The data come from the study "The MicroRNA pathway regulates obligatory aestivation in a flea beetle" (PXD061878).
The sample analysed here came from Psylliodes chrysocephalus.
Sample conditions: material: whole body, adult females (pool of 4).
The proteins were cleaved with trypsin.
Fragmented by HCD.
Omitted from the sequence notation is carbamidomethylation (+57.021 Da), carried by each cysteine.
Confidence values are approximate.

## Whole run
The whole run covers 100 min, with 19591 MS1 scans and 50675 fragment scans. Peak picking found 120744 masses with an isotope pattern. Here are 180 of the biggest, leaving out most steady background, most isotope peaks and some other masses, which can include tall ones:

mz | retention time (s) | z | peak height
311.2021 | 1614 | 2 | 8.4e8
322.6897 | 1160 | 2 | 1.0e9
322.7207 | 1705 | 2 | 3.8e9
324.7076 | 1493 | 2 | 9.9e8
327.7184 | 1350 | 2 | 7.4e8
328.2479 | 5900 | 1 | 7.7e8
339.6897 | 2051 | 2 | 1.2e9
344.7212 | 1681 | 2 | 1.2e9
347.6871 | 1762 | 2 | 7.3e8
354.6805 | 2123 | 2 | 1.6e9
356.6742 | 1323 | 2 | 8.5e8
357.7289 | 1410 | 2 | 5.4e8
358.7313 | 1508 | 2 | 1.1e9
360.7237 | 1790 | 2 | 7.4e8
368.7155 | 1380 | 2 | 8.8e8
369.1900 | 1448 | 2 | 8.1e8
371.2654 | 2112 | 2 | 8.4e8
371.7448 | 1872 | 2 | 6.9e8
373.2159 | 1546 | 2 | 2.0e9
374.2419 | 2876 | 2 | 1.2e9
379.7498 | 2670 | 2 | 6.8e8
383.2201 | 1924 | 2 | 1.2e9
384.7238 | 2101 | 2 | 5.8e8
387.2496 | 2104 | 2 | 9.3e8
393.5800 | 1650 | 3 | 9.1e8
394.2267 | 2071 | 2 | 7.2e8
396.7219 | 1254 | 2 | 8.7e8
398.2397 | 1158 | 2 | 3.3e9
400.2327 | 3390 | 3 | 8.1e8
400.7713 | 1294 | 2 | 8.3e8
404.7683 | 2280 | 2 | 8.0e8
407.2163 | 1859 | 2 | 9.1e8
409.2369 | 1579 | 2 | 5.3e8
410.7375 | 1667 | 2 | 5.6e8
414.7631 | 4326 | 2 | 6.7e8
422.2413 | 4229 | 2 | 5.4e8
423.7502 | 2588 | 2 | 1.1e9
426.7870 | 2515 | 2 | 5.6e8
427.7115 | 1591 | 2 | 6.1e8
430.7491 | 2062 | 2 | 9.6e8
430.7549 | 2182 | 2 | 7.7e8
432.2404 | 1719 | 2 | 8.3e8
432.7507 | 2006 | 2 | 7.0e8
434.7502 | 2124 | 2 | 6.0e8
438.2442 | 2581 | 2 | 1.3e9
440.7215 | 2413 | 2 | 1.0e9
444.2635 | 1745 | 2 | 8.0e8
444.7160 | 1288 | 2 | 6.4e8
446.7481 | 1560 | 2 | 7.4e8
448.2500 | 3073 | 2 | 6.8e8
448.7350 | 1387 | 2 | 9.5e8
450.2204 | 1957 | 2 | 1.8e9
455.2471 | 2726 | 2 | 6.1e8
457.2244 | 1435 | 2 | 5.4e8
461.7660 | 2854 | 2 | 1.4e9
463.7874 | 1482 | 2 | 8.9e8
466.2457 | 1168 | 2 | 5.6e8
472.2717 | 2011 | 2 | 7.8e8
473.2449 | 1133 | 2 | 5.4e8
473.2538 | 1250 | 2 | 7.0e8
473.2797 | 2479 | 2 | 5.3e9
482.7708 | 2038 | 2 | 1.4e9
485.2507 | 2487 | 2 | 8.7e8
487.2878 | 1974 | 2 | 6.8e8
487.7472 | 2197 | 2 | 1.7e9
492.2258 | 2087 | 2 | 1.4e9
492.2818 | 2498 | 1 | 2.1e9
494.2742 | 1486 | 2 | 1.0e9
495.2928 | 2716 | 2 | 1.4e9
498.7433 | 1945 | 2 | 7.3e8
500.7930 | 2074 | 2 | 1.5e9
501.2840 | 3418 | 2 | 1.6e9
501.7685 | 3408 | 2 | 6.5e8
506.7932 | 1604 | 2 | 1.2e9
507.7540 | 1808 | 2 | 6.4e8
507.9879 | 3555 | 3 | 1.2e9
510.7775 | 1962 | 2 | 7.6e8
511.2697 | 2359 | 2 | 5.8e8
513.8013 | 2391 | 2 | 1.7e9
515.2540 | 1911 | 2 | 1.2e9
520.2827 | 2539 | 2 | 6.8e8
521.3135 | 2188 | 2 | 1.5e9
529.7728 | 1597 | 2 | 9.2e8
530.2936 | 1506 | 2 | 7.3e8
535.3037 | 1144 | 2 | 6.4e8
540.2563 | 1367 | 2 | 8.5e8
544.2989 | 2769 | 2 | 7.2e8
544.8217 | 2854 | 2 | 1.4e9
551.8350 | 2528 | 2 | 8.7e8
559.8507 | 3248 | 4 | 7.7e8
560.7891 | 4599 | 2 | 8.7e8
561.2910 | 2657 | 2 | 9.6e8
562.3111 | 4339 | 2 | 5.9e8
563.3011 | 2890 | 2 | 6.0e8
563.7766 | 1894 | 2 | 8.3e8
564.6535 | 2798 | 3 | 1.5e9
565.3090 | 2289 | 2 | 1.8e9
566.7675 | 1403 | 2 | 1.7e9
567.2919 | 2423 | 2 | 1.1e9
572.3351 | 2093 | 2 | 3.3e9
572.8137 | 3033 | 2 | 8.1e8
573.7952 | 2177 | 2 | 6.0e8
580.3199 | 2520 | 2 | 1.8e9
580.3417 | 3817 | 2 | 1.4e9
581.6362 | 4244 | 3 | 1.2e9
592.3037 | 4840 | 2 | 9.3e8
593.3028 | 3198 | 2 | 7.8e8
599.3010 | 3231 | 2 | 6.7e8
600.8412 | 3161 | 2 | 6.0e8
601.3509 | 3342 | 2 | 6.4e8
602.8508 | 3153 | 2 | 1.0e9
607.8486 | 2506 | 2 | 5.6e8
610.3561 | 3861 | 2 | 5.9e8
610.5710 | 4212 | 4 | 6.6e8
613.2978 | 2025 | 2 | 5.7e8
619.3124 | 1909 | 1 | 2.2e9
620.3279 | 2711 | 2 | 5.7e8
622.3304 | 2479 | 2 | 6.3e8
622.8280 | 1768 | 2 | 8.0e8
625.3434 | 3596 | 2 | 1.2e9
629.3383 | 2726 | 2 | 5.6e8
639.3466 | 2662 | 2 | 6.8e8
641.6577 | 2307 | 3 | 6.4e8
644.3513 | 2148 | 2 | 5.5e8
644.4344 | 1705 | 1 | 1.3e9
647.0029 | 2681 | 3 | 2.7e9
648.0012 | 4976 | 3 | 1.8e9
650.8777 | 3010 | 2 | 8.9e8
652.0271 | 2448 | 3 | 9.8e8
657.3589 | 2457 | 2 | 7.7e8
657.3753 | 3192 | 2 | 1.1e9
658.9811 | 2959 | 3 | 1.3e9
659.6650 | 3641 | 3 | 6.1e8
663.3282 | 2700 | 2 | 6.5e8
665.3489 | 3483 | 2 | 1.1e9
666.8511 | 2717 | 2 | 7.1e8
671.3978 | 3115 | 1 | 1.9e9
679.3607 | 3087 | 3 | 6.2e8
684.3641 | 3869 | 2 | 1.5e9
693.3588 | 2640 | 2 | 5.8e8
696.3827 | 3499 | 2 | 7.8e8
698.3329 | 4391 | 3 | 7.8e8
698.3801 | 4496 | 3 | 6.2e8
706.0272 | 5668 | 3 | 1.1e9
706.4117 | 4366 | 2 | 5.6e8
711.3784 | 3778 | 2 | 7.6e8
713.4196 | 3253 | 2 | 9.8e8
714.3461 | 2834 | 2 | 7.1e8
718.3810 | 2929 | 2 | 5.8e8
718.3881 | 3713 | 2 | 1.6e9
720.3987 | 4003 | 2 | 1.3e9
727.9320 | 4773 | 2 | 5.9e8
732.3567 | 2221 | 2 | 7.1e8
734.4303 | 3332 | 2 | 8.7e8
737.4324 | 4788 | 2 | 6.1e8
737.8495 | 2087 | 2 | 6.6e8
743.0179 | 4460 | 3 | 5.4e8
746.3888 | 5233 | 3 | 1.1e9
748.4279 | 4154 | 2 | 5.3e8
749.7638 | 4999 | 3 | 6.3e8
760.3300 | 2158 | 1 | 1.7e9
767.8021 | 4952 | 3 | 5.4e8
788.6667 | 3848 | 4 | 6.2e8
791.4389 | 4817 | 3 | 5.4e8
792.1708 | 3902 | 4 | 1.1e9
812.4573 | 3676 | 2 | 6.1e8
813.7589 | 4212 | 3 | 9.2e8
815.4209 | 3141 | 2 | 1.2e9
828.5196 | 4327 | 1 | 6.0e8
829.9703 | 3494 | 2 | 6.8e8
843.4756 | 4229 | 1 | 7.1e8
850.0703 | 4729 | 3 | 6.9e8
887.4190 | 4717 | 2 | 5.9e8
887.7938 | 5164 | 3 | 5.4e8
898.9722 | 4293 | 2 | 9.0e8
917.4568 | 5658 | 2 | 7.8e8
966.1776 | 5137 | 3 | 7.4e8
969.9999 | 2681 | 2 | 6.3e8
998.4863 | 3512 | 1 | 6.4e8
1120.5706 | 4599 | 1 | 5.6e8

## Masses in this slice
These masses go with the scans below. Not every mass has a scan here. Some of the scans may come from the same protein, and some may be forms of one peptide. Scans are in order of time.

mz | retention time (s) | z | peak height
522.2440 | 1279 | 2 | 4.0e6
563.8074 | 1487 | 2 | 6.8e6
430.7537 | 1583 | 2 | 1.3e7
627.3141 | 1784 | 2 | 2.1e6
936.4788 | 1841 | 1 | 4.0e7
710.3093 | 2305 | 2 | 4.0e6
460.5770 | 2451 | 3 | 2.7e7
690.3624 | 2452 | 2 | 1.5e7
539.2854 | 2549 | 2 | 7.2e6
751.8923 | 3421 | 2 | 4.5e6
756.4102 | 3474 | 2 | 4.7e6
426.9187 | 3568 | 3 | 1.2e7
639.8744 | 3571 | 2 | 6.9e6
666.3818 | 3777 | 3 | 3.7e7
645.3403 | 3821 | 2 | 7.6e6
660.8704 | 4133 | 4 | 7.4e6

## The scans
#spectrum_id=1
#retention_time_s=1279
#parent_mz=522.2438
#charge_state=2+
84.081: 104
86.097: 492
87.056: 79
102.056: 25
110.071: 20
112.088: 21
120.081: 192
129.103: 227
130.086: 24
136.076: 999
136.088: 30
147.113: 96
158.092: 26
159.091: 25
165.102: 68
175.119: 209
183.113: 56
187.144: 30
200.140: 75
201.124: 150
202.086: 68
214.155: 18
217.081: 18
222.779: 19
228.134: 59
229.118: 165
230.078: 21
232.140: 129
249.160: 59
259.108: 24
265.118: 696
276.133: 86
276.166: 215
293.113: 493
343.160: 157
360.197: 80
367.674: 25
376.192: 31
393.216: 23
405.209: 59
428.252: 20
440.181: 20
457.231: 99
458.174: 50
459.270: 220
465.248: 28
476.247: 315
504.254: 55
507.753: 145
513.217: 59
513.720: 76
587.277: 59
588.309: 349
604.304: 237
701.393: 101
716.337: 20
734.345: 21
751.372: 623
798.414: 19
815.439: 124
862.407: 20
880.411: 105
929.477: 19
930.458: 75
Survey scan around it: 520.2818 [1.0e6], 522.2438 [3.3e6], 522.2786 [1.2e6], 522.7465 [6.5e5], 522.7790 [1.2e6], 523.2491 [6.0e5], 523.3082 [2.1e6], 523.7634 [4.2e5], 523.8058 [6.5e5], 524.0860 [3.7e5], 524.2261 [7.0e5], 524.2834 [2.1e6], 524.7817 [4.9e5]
Fragment annotation: 175.119 is y1; 276.166 is y2; 405.209 is y3; 476.247 is y4; 604.304 is y5; 751.372 is y6; 376.192 is y6(2+); 880.411 is y7; 293.113 is b2; 440.181 is b3; 158.092 is y1-NH3; 587.277 is y5-NH3; 734.345 is y6-NH3; 367.674 is y6-NH3(2+); 862.407 is y7-H2O; 265.118 is a2; 276.133 is internal FQ; 102.056 is immonium E; 112.088 is immonium R-NH3; 120.081 is immonium F; 136.076 is immonium Y
Sequence: YEFQAETR
Chance of being right: 0.99
Alternatives: none close
Probable co-eluting peptide: LDNLEVQGR/2 at m/z 522.28, with 229.118 is b2; 232.140 is y2; 343.160 is b3; 360.197 is y3; 459.270 is y4; 588.309 is y5; 701.393 is y6; 815.439 is y7; 930.458 is y8

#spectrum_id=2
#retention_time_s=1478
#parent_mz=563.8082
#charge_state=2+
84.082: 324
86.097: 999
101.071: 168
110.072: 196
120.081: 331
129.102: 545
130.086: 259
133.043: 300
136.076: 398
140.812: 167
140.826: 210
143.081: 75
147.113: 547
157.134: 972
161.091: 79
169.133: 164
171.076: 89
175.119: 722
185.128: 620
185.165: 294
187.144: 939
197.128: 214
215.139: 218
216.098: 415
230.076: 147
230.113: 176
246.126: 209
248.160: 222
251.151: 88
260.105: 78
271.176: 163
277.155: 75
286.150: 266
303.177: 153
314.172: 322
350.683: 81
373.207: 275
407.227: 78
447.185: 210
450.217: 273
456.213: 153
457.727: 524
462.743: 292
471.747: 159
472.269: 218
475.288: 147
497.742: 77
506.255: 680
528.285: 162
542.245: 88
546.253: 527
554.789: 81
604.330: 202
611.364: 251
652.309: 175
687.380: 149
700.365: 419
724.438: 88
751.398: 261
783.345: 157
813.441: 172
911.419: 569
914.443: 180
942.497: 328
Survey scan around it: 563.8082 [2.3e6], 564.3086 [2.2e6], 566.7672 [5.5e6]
Fragment annotation: 147.113 is y1; 450.217 is y4; 700.365 is y6; 350.683 is y6(2+); 813.441 is y7; 407.227 is y7(2+); 942.497 is y8; 471.747 is y8(2+); 528.285 is y9(2+); 185.128 is b2; 314.172 is b3; 129.102 is y1-H2O; 130.086 is y1-NH3; 462.743 is y8-H2O(2+); 157.134 is a2; 84.082 is immonium K-NH3; 86.097 is immonium L/I; 110.072 is immonium H
Sequence: ALEIHISTDK
Chance of being right: 0.85
Alternatives: none of these, probability 0.15

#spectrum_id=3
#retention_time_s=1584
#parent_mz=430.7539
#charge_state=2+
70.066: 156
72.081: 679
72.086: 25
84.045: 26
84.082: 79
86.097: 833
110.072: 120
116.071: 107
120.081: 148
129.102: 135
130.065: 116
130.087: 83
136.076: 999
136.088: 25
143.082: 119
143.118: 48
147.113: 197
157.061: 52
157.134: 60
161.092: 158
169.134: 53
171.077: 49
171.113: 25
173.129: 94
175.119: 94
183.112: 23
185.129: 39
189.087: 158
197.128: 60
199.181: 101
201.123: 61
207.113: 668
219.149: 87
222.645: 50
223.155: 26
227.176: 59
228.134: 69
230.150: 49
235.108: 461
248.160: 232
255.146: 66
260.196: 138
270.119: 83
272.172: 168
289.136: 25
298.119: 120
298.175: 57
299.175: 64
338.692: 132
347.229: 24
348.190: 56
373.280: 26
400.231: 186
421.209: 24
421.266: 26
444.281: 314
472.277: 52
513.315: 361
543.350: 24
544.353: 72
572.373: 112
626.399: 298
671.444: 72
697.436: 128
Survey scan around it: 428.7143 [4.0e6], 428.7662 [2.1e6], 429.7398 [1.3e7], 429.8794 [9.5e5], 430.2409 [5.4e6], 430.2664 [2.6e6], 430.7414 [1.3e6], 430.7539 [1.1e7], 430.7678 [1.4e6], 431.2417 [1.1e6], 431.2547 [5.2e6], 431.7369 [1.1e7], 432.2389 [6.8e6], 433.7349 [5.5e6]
Fragment annotation: 175.119 is y1; 272.172 is y2; 400.231 is y3; 513.315 is y4; 626.399 is y5; 697.436 is y6; 235.108 is b2; 348.190 is b3; 255.146 is y2-NH3; 207.113 is a2; 157.134 is internal AI-CO; 185.129 is internal AI; 199.181 is internal IL-CO; 227.176 is internal IL; 70.066 is immonium P; 84.045 is immonium Q-NH3; 86.097 is immonium L/I; 136.076 is immonium Y
Sequence: YAILQPR
Chance of being right: 0.99
Alternatives: none close

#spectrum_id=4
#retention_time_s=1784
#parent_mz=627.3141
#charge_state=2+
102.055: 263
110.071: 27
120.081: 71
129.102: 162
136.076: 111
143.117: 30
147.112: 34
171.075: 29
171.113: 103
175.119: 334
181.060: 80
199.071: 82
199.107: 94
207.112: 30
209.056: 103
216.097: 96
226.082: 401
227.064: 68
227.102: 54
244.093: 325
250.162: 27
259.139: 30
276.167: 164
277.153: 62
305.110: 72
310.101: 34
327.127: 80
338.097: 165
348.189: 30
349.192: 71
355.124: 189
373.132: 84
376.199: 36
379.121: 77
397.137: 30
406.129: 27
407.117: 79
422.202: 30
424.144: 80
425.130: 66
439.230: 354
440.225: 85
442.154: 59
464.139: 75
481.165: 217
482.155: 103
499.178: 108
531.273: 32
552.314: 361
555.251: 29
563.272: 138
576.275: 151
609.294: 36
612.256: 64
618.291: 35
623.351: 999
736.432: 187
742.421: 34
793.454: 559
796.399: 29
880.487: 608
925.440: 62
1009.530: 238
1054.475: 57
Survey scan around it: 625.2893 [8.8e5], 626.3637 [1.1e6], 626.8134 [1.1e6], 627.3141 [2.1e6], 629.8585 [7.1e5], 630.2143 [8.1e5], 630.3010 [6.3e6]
Fragment annotation: 175.119 is y1; 276.167 is y2; 439.230 is y3; 552.314 is y4; 623.351 is y5; 736.432 is y6; 793.454 is y7; 880.487 is y8; 1009.530 is y9; 244.093 is b2; 373.132 is b3; 259.139 is y2-NH3; 422.202 is y3-NH3; 226.082 is b2-H2O; 227.064 is b2-NH3; 355.124 is b3-H2O; 442.154 is b4-H2O; 499.178 is b5-H2O; 612.256 is b6-H2O; 102.055 is a1; 216.097 is a2; 143.117 is internal GI-CO; 171.113 is internal GI; 277.153 is internal LY; 348.189 is internal ALY; 136.076 is immonium Y
Sequence: ENESGIALYTR picked at isotope +1
Chance of being right: 0.99
Alternatives: none close

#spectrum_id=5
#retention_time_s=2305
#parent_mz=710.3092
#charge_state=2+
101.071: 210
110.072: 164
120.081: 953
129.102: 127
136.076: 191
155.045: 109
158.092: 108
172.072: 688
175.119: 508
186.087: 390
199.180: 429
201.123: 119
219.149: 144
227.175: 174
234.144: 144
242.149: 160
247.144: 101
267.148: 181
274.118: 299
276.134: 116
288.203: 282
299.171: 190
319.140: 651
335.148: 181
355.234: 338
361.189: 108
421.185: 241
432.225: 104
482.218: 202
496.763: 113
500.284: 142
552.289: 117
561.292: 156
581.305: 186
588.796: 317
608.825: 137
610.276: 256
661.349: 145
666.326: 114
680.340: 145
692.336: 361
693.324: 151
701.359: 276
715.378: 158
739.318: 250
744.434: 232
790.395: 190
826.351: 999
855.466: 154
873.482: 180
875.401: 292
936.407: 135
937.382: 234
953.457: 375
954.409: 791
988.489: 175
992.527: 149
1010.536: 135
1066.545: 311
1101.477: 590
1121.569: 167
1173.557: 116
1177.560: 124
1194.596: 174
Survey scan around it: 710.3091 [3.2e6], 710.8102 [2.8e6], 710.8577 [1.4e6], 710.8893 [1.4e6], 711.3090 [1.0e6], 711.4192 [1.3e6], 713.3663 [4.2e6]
Fragment annotation: 175.119 is y1; 335.148 is y2; 482.218 is y3; 610.276 is y4; 739.318 is y5; 826.351 is y6; 954.409 is y7; 1101.477 is y8; 172.072 is b2; 319.140 is b3; 158.092 is y1-NH3; 936.407 is y7-H2O; 937.382 is y7-NH3; 155.045 is b2-NH3; 276.134 is internal FQ; 101.071 is immonium Q; 120.081 is immonium F
Sequence: GNFFQSEQFCR
Chance of being right: 0.99
Alternatives: none close
Probable co-eluting peptide: IIQLYEEQGISK/2 at m/z 710.89, with 227.175 is b2; 234.144 is y2; 355.234 is b3; 661.349 is y6; 790.395 is y7; 953.457 is y8; 1066.545 is y9; 1194.596 is y10

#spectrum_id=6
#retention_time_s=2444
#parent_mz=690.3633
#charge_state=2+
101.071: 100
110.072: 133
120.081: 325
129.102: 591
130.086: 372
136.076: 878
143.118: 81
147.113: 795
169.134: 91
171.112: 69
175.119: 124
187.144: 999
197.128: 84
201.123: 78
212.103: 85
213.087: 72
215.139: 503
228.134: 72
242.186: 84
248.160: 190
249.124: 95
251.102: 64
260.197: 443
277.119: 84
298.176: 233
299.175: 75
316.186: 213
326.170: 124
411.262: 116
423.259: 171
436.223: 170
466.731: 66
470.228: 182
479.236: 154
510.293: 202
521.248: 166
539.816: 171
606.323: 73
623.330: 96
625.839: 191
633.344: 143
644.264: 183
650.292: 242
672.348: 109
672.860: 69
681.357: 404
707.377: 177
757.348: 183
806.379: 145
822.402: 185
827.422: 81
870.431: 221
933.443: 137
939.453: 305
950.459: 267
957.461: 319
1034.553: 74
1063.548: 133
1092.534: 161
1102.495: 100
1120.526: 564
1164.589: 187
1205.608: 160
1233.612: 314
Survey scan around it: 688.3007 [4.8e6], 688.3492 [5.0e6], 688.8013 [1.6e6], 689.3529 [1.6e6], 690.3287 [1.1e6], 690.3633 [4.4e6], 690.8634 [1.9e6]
Fragment annotation: 147.113 is y1; 248.160 is y2; 436.223 is y4; 606.323 is y6; 707.377 is y7; 822.402 is y8; 950.459 is y9; 1063.548 is y10; 1164.589 is y11; 215.139 is b2; 316.186 is b3; 672.348 is b6; 129.102 is y1-H2O; 130.086 is y1-NH3; 933.443 is y9-NH3; 466.731 is y9-H2O(2+); 197.128 is b2-H2O; 298.176 is b3-H2O; 411.262 is b4-H2O; 187.144 is a2; 681.357 is prec-NH3(2+); 228.134 is internal GIG; 101.071 is immonium Q
Sequence: TLTIQDTGIGMTK picked at isotope +1
Chance of being right: 0.90
Alternatives: none close
Probable co-eluting peptide: EGDRADLISYLK/2 at m/z 690.36, with 260.197 is y2; 423.259 is y3; 510.293 is y4; 644.264 is b6; 757.348 is b7; 870.431 is b8; 957.461 is b9; 1120.526 is b10; 1233.612 is b11

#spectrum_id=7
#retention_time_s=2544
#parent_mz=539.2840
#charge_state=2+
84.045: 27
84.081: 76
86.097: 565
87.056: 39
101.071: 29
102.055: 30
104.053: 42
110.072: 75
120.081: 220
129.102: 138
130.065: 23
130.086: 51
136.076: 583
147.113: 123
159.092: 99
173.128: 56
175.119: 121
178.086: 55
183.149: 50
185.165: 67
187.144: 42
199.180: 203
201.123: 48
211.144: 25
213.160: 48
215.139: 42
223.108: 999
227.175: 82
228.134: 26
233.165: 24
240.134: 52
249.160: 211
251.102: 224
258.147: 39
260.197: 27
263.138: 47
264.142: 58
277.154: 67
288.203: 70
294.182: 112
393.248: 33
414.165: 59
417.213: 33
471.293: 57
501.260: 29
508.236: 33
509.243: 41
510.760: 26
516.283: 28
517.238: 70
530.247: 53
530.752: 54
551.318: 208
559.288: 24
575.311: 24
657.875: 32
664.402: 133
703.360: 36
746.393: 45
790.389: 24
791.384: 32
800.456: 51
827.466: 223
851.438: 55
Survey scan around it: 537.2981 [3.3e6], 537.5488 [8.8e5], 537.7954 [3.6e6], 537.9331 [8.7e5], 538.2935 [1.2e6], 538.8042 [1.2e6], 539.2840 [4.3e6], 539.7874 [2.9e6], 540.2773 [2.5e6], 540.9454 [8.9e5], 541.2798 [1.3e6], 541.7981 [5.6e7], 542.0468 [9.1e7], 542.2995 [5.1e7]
Fragment annotation: 147.113 is y1; 294.182 is y2; 393.248 is y3; 551.318 is y5; 664.402 is y6; 827.466 is y7; 251.102 is b2; 414.165 is b3; 129.102 is y1-H2O; 130.086 is y1-NH3; 277.154 is y2-NH3; 509.243 is b4-H2O; 223.108 is a2; 173.128 is internal TV-CO; 201.123 is internal TV; 240.134 is internal GTV-H2O; 258.147 is internal GTV; 84.081 is immonium K-NH3; 86.097 is immonium L/I; 120.081 is immonium F; 136.076 is immonium Y
Sequence: SYYIGTVFK
Chance of being right: 0.99
Alternatives: none close

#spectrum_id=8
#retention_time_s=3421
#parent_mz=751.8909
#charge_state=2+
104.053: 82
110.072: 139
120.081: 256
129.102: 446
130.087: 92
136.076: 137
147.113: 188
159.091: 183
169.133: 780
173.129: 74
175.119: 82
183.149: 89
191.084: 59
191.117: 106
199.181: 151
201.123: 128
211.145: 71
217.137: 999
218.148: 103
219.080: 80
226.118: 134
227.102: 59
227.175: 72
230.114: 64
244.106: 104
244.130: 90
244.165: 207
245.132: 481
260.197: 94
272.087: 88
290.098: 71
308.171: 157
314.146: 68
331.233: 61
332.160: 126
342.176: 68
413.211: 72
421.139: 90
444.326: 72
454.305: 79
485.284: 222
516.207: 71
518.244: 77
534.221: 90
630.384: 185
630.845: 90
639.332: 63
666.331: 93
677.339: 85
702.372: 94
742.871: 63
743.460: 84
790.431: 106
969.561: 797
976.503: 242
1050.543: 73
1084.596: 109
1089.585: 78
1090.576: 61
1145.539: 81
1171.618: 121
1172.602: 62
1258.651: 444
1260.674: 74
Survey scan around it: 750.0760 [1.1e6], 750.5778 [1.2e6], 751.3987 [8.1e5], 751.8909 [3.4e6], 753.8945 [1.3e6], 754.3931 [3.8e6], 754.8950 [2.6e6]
Fragment annotation: 147.113 is y1; 218.148 is y2; 331.233 is y3; 630.384 is y6; 743.460 is y7; 969.561 is y9; 485.284 is y9(2+); 1084.596 is y10; 1171.618 is y11; 1258.651 is y12; 245.132 is b2; 332.160 is b3; 534.221 is b5; 129.102 is y1-H2O; 130.087 is y1-NH3; 201.123 is y2-NH3; 516.207 is b5-H2O; 217.137 is a2; 191.084 is internal MS-CO; 199.181 is internal LL-CO; 219.080 is internal MS; 227.102 is internal PE; 227.175 is internal LL; 272.087 is internal SSD-H2O; 290.098 is internal SSD; 421.139 is internal MSSD; 639.332 is internal PELGEL; 104.053 is immonium M
Sequence: LMSSDPELGELLAK
Chance of being right: 0.99
Alternatives: none close
Probable co-eluting peptide: VNQAIWLLCTGAR/2 at m/z 751.41, with 175.119 is y1; 342.176 is b3; 413.211 is b4; 677.339 is y6; 976.503 is y8; 1089.585 is y9

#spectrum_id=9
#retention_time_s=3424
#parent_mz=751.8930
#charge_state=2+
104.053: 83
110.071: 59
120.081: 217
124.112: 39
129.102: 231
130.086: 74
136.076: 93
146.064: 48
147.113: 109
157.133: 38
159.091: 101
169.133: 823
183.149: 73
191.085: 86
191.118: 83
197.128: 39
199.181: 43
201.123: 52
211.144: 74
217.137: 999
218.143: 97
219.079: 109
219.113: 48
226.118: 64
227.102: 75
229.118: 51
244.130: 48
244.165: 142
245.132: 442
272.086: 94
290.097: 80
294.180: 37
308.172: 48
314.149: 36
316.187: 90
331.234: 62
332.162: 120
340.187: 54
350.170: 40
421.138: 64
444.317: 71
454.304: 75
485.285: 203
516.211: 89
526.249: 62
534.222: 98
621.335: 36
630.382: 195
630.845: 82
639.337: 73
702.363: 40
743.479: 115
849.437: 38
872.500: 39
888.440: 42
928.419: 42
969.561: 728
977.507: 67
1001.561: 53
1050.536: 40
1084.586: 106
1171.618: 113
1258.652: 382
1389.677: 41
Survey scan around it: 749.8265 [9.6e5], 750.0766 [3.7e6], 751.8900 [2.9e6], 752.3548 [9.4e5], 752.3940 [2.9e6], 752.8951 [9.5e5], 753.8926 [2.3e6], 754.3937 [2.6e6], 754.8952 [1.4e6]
The same precursor as scan 8 and at about the same time. Recurring here: scan 8's y1, y3, y6, y9, y9(2+), y10, y11 and y12.
Fragment annotation: 147.113 is y1; 331.234 is y3; 444.317 is y4; 630.382 is y6; 872.500 is y8; 969.561 is y9; 485.285 is y9(2+); 1084.586 is y10; 1171.618 is y11; 1258.652 is y12; 1389.677 is y13; 245.132 is b2; 332.162 is b3; 534.222 is b5; 129.102 is y1-H2O; 130.086 is y1-NH3; 201.123 is y2-NH3; 314.149 is b3-H2O; 516.211 is b5-H2O; 217.137 is a2; 191.085 is internal MS-CO; 219.079 is internal MS; 227.102 is internal PE; 272.086 is internal SSD-H2O; 290.097 is internal SSD; 340.187 is internal PEL; 421.138 is internal MSSD; 526.249 is internal PELGE; 639.337 is internal PELGEL; 104.053 is immonium M
Sequence: LMSSDPELGELLAK
Chance of being right: 0.99
Alternatives: none close

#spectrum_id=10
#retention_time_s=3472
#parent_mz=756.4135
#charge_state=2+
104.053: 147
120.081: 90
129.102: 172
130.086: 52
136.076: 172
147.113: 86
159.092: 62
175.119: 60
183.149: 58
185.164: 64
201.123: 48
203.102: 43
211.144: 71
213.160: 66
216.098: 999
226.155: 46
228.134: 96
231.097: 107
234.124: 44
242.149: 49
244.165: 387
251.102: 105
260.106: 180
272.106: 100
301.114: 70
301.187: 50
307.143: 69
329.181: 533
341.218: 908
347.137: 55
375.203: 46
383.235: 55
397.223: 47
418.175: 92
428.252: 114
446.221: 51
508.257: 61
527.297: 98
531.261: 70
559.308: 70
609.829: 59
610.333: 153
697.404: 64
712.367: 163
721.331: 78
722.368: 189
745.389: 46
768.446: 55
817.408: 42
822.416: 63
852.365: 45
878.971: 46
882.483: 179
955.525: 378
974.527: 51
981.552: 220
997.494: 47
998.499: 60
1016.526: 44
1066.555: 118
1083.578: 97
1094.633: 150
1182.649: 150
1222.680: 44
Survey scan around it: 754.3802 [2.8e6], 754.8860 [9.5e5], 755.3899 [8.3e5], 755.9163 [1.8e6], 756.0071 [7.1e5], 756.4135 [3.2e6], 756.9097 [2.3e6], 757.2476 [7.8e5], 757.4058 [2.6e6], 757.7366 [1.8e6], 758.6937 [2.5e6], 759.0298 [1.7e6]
Fragment annotation: 147.113 is y1; 244.165 is y2; 446.221 is y4; 559.308 is y5; 745.389 is y6; 955.525 is y8; 1083.578 is y9; 1182.649 is y10; 216.098 is b2; 329.181 is b3; 428.252 is b4; 129.102 is y1-H2O; 130.086 is y1-NH3; 226.155 is y2-H2O; 1066.555 is y9-NH3; 301.187 is a3; 341.218 is internal IVQ; 397.223 is internal PLW; 712.367 is internal PLWLSD; 159.092 is immonium W
Sequence: TNIVQPLWLSDPK picked at isotope +1
Chance of being right: 0.90
Alternatives: none close

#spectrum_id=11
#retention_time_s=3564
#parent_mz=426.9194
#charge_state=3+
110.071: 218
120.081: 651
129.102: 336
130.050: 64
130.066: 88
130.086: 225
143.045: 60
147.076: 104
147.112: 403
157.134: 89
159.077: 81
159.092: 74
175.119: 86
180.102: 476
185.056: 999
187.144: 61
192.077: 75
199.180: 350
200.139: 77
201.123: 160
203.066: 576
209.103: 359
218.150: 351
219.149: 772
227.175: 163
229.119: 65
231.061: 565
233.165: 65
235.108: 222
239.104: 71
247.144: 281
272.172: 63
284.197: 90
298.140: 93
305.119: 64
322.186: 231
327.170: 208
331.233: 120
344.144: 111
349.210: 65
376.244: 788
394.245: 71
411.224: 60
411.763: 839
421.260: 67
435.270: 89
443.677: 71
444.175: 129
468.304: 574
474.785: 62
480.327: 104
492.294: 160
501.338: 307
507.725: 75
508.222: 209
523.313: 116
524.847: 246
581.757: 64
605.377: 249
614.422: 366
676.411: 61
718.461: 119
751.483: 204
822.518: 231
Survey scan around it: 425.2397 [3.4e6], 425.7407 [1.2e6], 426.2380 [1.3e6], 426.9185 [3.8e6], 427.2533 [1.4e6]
Fragment annotation: 147.112 is y1; 218.150 is y2; 331.233 is y3; 501.338 is y5; 614.422 is y6; 751.483 is y7; 376.244 is y7(2+); 822.518 is y8; 411.763 is y8(2+); 468.304 is y9(2+); 524.847 is y10(2+); 231.061 is b2; 344.144 is b3; 129.102 is y1-H2O; 130.086 is y1-NH3; 200.139 is y2-H2O; 201.123 is y2-NH3; 203.066 is a2; 199.180 is internal LI-CO; 209.103 is internal AH; 227.175 is internal LI; 229.119 is internal DL; 284.197 is internal LGI; 322.186 is internal IAH; 435.270 is internal LIAH; 110.071 is immonium H
Sequence: DDLIAHLGIIAK
Chance of being right: 0.99
Alternatives: none close

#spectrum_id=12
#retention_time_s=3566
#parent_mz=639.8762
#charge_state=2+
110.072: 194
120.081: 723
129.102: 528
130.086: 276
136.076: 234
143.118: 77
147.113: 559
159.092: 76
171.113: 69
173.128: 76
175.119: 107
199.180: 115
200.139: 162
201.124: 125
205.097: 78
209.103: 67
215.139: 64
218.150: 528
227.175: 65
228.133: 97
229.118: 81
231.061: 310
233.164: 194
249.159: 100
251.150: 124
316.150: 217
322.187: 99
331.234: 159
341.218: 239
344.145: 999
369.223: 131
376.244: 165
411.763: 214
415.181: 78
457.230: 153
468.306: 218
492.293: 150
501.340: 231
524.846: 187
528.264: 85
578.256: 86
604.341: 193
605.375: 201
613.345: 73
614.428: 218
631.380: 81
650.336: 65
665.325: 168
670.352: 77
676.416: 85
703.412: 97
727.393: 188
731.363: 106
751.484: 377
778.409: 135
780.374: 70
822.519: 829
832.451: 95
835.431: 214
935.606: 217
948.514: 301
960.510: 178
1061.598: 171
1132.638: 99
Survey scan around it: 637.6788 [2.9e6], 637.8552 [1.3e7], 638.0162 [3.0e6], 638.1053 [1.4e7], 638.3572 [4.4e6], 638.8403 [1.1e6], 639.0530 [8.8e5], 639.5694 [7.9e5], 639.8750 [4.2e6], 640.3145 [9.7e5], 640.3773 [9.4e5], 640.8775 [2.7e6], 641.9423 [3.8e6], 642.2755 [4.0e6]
Same neutral mass as scan 11, at another charge and at about the same time. The peaks in common include scan 11's y5, y6, y7, y7(2+), y8, y8(2+), y9(2+) and y10(2+).
Fragment annotation: 147.113 is y1; 218.150 is y2; 331.234 is y3; 501.340 is y5; 614.428 is y6; 751.484 is y7; 376.244 is y7(2+); 822.519 is y8; 411.763 is y8(2+); 935.606 is y9; 468.306 is y9(2+); 524.846 is y10(2+); 231.061 is b2; 344.145 is b3; 457.230 is b4; 528.264 is b5; 665.325 is b6; 778.409 is b7; 835.431 is b8; 948.514 is b9; 1061.598 is b10; 1132.638 is b11; 129.102 is y1-H2O; 130.086 is y1-NH3; 200.139 is y2-H2O; 201.124 is y2-NH3; 316.150 is a3; 143.118 is internal LG-CO; 171.113 is internal LG; 199.180 is internal LI-CO; 209.103 is internal AH; 227.175 is internal LI; 229.118 is internal DL; 251.150 is internal HL; 322.187 is internal IAH; 110.072 is immonium H
Sequence: DDLIAHLGIIAK
Chance of being right: 0.99
Alternatives: none close

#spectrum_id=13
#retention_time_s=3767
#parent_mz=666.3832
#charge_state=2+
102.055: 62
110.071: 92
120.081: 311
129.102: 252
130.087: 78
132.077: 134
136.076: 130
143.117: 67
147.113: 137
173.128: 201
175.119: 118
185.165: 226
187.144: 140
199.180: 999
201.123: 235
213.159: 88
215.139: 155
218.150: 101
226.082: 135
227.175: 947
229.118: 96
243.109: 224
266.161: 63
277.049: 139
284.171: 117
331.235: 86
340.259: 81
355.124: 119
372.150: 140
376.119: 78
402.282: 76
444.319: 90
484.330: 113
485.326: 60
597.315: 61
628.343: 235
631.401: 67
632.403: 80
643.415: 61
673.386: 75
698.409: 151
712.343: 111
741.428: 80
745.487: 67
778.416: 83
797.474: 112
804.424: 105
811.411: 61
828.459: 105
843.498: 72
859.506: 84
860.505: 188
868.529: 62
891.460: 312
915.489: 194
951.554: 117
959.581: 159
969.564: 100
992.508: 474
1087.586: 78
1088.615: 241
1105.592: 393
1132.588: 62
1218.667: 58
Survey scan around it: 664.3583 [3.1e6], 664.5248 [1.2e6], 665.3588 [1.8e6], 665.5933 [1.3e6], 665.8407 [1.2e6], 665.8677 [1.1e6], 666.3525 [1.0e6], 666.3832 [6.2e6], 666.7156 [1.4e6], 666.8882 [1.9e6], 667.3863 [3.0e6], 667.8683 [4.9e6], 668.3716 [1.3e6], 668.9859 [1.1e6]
Fragment annotation: 147.113 is y1; 218.150 is y2; 331.235 is y3; 444.319 is y4; 673.386 is y6; 804.424 is y7; 891.460 is y8; 992.508 is y9; 1105.592 is y10; 1218.667 is y11; 227.175 is b2; 340.259 is b3; 129.102 is y1-H2O; 130.087 is y1-NH3; 201.123 is y2-NH3; 1087.586 is y10-H2O; 199.180 is a2; 187.144 is internal LT-CO; 215.139 is internal LT; 229.118 is internal DL
Sequence: ILLTSMNDLLAK
Chance of being right: 0.99
Alternatives: none close
Probable co-eluting peptide: KVDLEIVATLSSLGSSIHK/3 at m/z 666.38, with 284.171 is y2; 628.343 is y6; 698.409 is b6; 741.428 is y7; 797.474 is b7; 828.459 is y8; 915.489 is y9; 969.564 is b9

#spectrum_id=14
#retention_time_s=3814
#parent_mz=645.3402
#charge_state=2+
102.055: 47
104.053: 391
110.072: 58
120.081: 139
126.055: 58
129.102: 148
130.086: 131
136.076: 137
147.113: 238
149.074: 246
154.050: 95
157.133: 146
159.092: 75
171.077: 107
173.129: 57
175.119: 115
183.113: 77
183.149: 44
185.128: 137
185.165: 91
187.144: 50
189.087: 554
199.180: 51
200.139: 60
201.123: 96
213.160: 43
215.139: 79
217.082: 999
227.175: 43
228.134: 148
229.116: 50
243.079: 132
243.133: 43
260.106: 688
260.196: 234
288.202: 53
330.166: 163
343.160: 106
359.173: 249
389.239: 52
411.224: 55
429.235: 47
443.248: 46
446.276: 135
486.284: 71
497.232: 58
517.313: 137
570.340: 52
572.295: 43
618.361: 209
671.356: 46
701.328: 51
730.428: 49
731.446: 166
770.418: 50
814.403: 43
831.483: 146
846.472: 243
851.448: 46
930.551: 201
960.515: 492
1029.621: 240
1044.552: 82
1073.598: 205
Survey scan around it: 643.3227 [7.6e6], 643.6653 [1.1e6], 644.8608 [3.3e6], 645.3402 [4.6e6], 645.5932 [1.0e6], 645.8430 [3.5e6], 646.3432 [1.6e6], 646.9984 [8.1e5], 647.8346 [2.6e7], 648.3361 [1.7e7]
Fragment annotation: 147.113 is y1; 260.196 is y2; 446.276 is y3; 517.313 is y4; 618.361 is y5; 731.446 is y6; 846.472 is y7; 960.515 is y8; 1073.598 is y9; 217.082 is b2; 330.166 is b3; 129.102 is y1-H2O; 130.086 is y1-NH3; 189.087 is a2; 187.144 is internal LT-CO; 200.139 is internal IN-CO; 215.139 is internal LT; 228.134 is internal IN; 243.133 is internal EI; 343.160 is internal IND; 102.055 is immonium E; 159.092 is immonium W
Sequence: SEINDLTAWIK
Chance of being right: 0.99
Alternatives: none close
Probable co-eluting peptide: MQVVTDLLEIK/2 at m/z 644.87, with 260.106 is b2; 359.173 is b3; 389.239 is y3; 831.483 is y7; 930.551 is y8; 1029.621 is y9

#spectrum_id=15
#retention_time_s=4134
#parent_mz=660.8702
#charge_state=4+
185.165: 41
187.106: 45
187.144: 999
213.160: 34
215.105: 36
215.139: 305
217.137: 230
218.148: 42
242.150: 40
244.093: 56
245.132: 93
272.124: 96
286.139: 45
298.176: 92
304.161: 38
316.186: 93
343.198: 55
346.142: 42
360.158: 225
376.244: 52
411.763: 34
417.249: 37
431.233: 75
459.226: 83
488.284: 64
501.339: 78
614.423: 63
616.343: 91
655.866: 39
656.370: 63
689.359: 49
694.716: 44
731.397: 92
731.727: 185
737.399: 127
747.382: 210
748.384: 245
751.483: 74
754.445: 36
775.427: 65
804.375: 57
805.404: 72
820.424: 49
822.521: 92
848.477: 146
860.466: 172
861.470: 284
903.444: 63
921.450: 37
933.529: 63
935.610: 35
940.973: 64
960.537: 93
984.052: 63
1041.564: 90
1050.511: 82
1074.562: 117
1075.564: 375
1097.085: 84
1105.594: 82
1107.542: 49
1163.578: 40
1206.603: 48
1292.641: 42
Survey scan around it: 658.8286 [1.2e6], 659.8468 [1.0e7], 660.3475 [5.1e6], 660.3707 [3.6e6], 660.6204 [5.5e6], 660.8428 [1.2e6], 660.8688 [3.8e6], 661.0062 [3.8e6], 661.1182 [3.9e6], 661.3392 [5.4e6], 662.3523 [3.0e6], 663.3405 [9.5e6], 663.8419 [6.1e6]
Fragment annotation: 218.148 is y2; 501.339 is y5; 614.423 is y6; 751.483 is y7; 376.244 is y7(2+); 822.521 is y8; 411.763 is y8(2+); 935.610 is y9; 754.445 is y14(2+); 848.477 is y16(2+); 933.529 is y18(2+); 984.052 is y19(2+); 656.370 is y19(3+); 1041.564 is y20(2+); 694.716 is y20(3+); 1105.594 is y21(2+); 737.399 is y21(3+); 215.139 is b2; 316.186 is b3; 1097.085 is y21-NH3(2+); 298.176 is b3-H2O; 187.144 is a2; 655.866 is prec-H2O(4+); 242.150 is internal IQ; 244.093 is internal QD; 343.198 is internal TIQ
Sequence: TLTIQDTGIGMTKDDLIAHLGIIAK picked at isotope +2
Chance of being right: 0.99
Alternatives: none close

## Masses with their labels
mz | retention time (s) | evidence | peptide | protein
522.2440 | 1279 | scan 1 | YEFQAETR | Heat shock protein 75 kDa, mitochondrial (A0A9P0D3U9)
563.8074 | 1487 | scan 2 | ALEIHISTDK | Heat shock protein 75 kDa, mitochondrial (A0A9P0D3U9)
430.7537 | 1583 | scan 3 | YAILQPR | Heat shock protein 75 kDa, mitochondrial (A0A9P0D3U9)
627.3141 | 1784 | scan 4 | ENESGIALYTR picked at isotope +1 | Heat shock protein 75 kDa, mitochondrial (A0A9P0D3U9)
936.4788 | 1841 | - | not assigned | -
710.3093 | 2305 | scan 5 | GNFFQSEQFCR | C-type lectin domain-containing protein (A0A9P0D610)
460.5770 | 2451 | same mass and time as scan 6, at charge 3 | TLTIQDTGIGMTK picked at isotope +1 | Heat shock protein 75 kDa, mitochondrial (A0A9P0D3U9)
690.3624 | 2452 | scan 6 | TLTIQDTGIGMTK picked at isotope +1 | Heat shock protein 75 kDa, mitochondrial (A0A9P0D3U9)
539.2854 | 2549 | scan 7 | SYYIGTVFK | C-type lectin domain-containing protein (A0A9P0D610)
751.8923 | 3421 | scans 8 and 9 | LMSSDPELGELLAK | Heat shock protein 75 kDa, mitochondrial (A0A9P0D3U9)
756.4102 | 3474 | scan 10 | TNIVQPLWLSDPK picked at isotope +1 | Heat shock protein 75 kDa, mitochondrial (A0A9P0D3U9)
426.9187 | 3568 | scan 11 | DDLIAHLGIIAK | Heat shock protein 75 kDa, mitochondrial (A0A9P0D3U9)
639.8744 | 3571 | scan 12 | DDLIAHLGIIAK | Heat shock protein 75 kDa, mitochondrial (A0A9P0D3U9)
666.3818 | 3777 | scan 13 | ILLTSMNDLLAK | Heat shock protein 75 kDa, mitochondrial (A0A9P0D3U9)
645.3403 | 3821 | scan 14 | SEINDLTAWIK | Heat shock protein 75 kDa, mitochondrial (A0A9P0D3U9)
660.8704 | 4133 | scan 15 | TLTIQDTGIGMTKDDLIAHLGIIAK picked at isotope +2 | Heat shock protein 75 kDa, mitochondrial (A0A9P0D3U9)

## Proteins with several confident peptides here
- Scans 1, 2, 3, 4, 6, 8, 9, 10, 11, 12, 13, 14 and 15: 11 peptides of Heat shock protein 75 kDa, mitochondrial (PSYICH_LOCUS14607, A0A9P0D3U9). These scans cover residues 71-78, 130-139, 143-167, 282-294, 348-358, 563-573, 621-627, 643-656 and 674-685 of its 690 residues.
- Scans 5 and 7: 2 peptides of C-type lectin domain-containing protein (PSYICH_LOCUS13398, A0A9P0D610). These scans cover residues 62-81 of its 208 residues.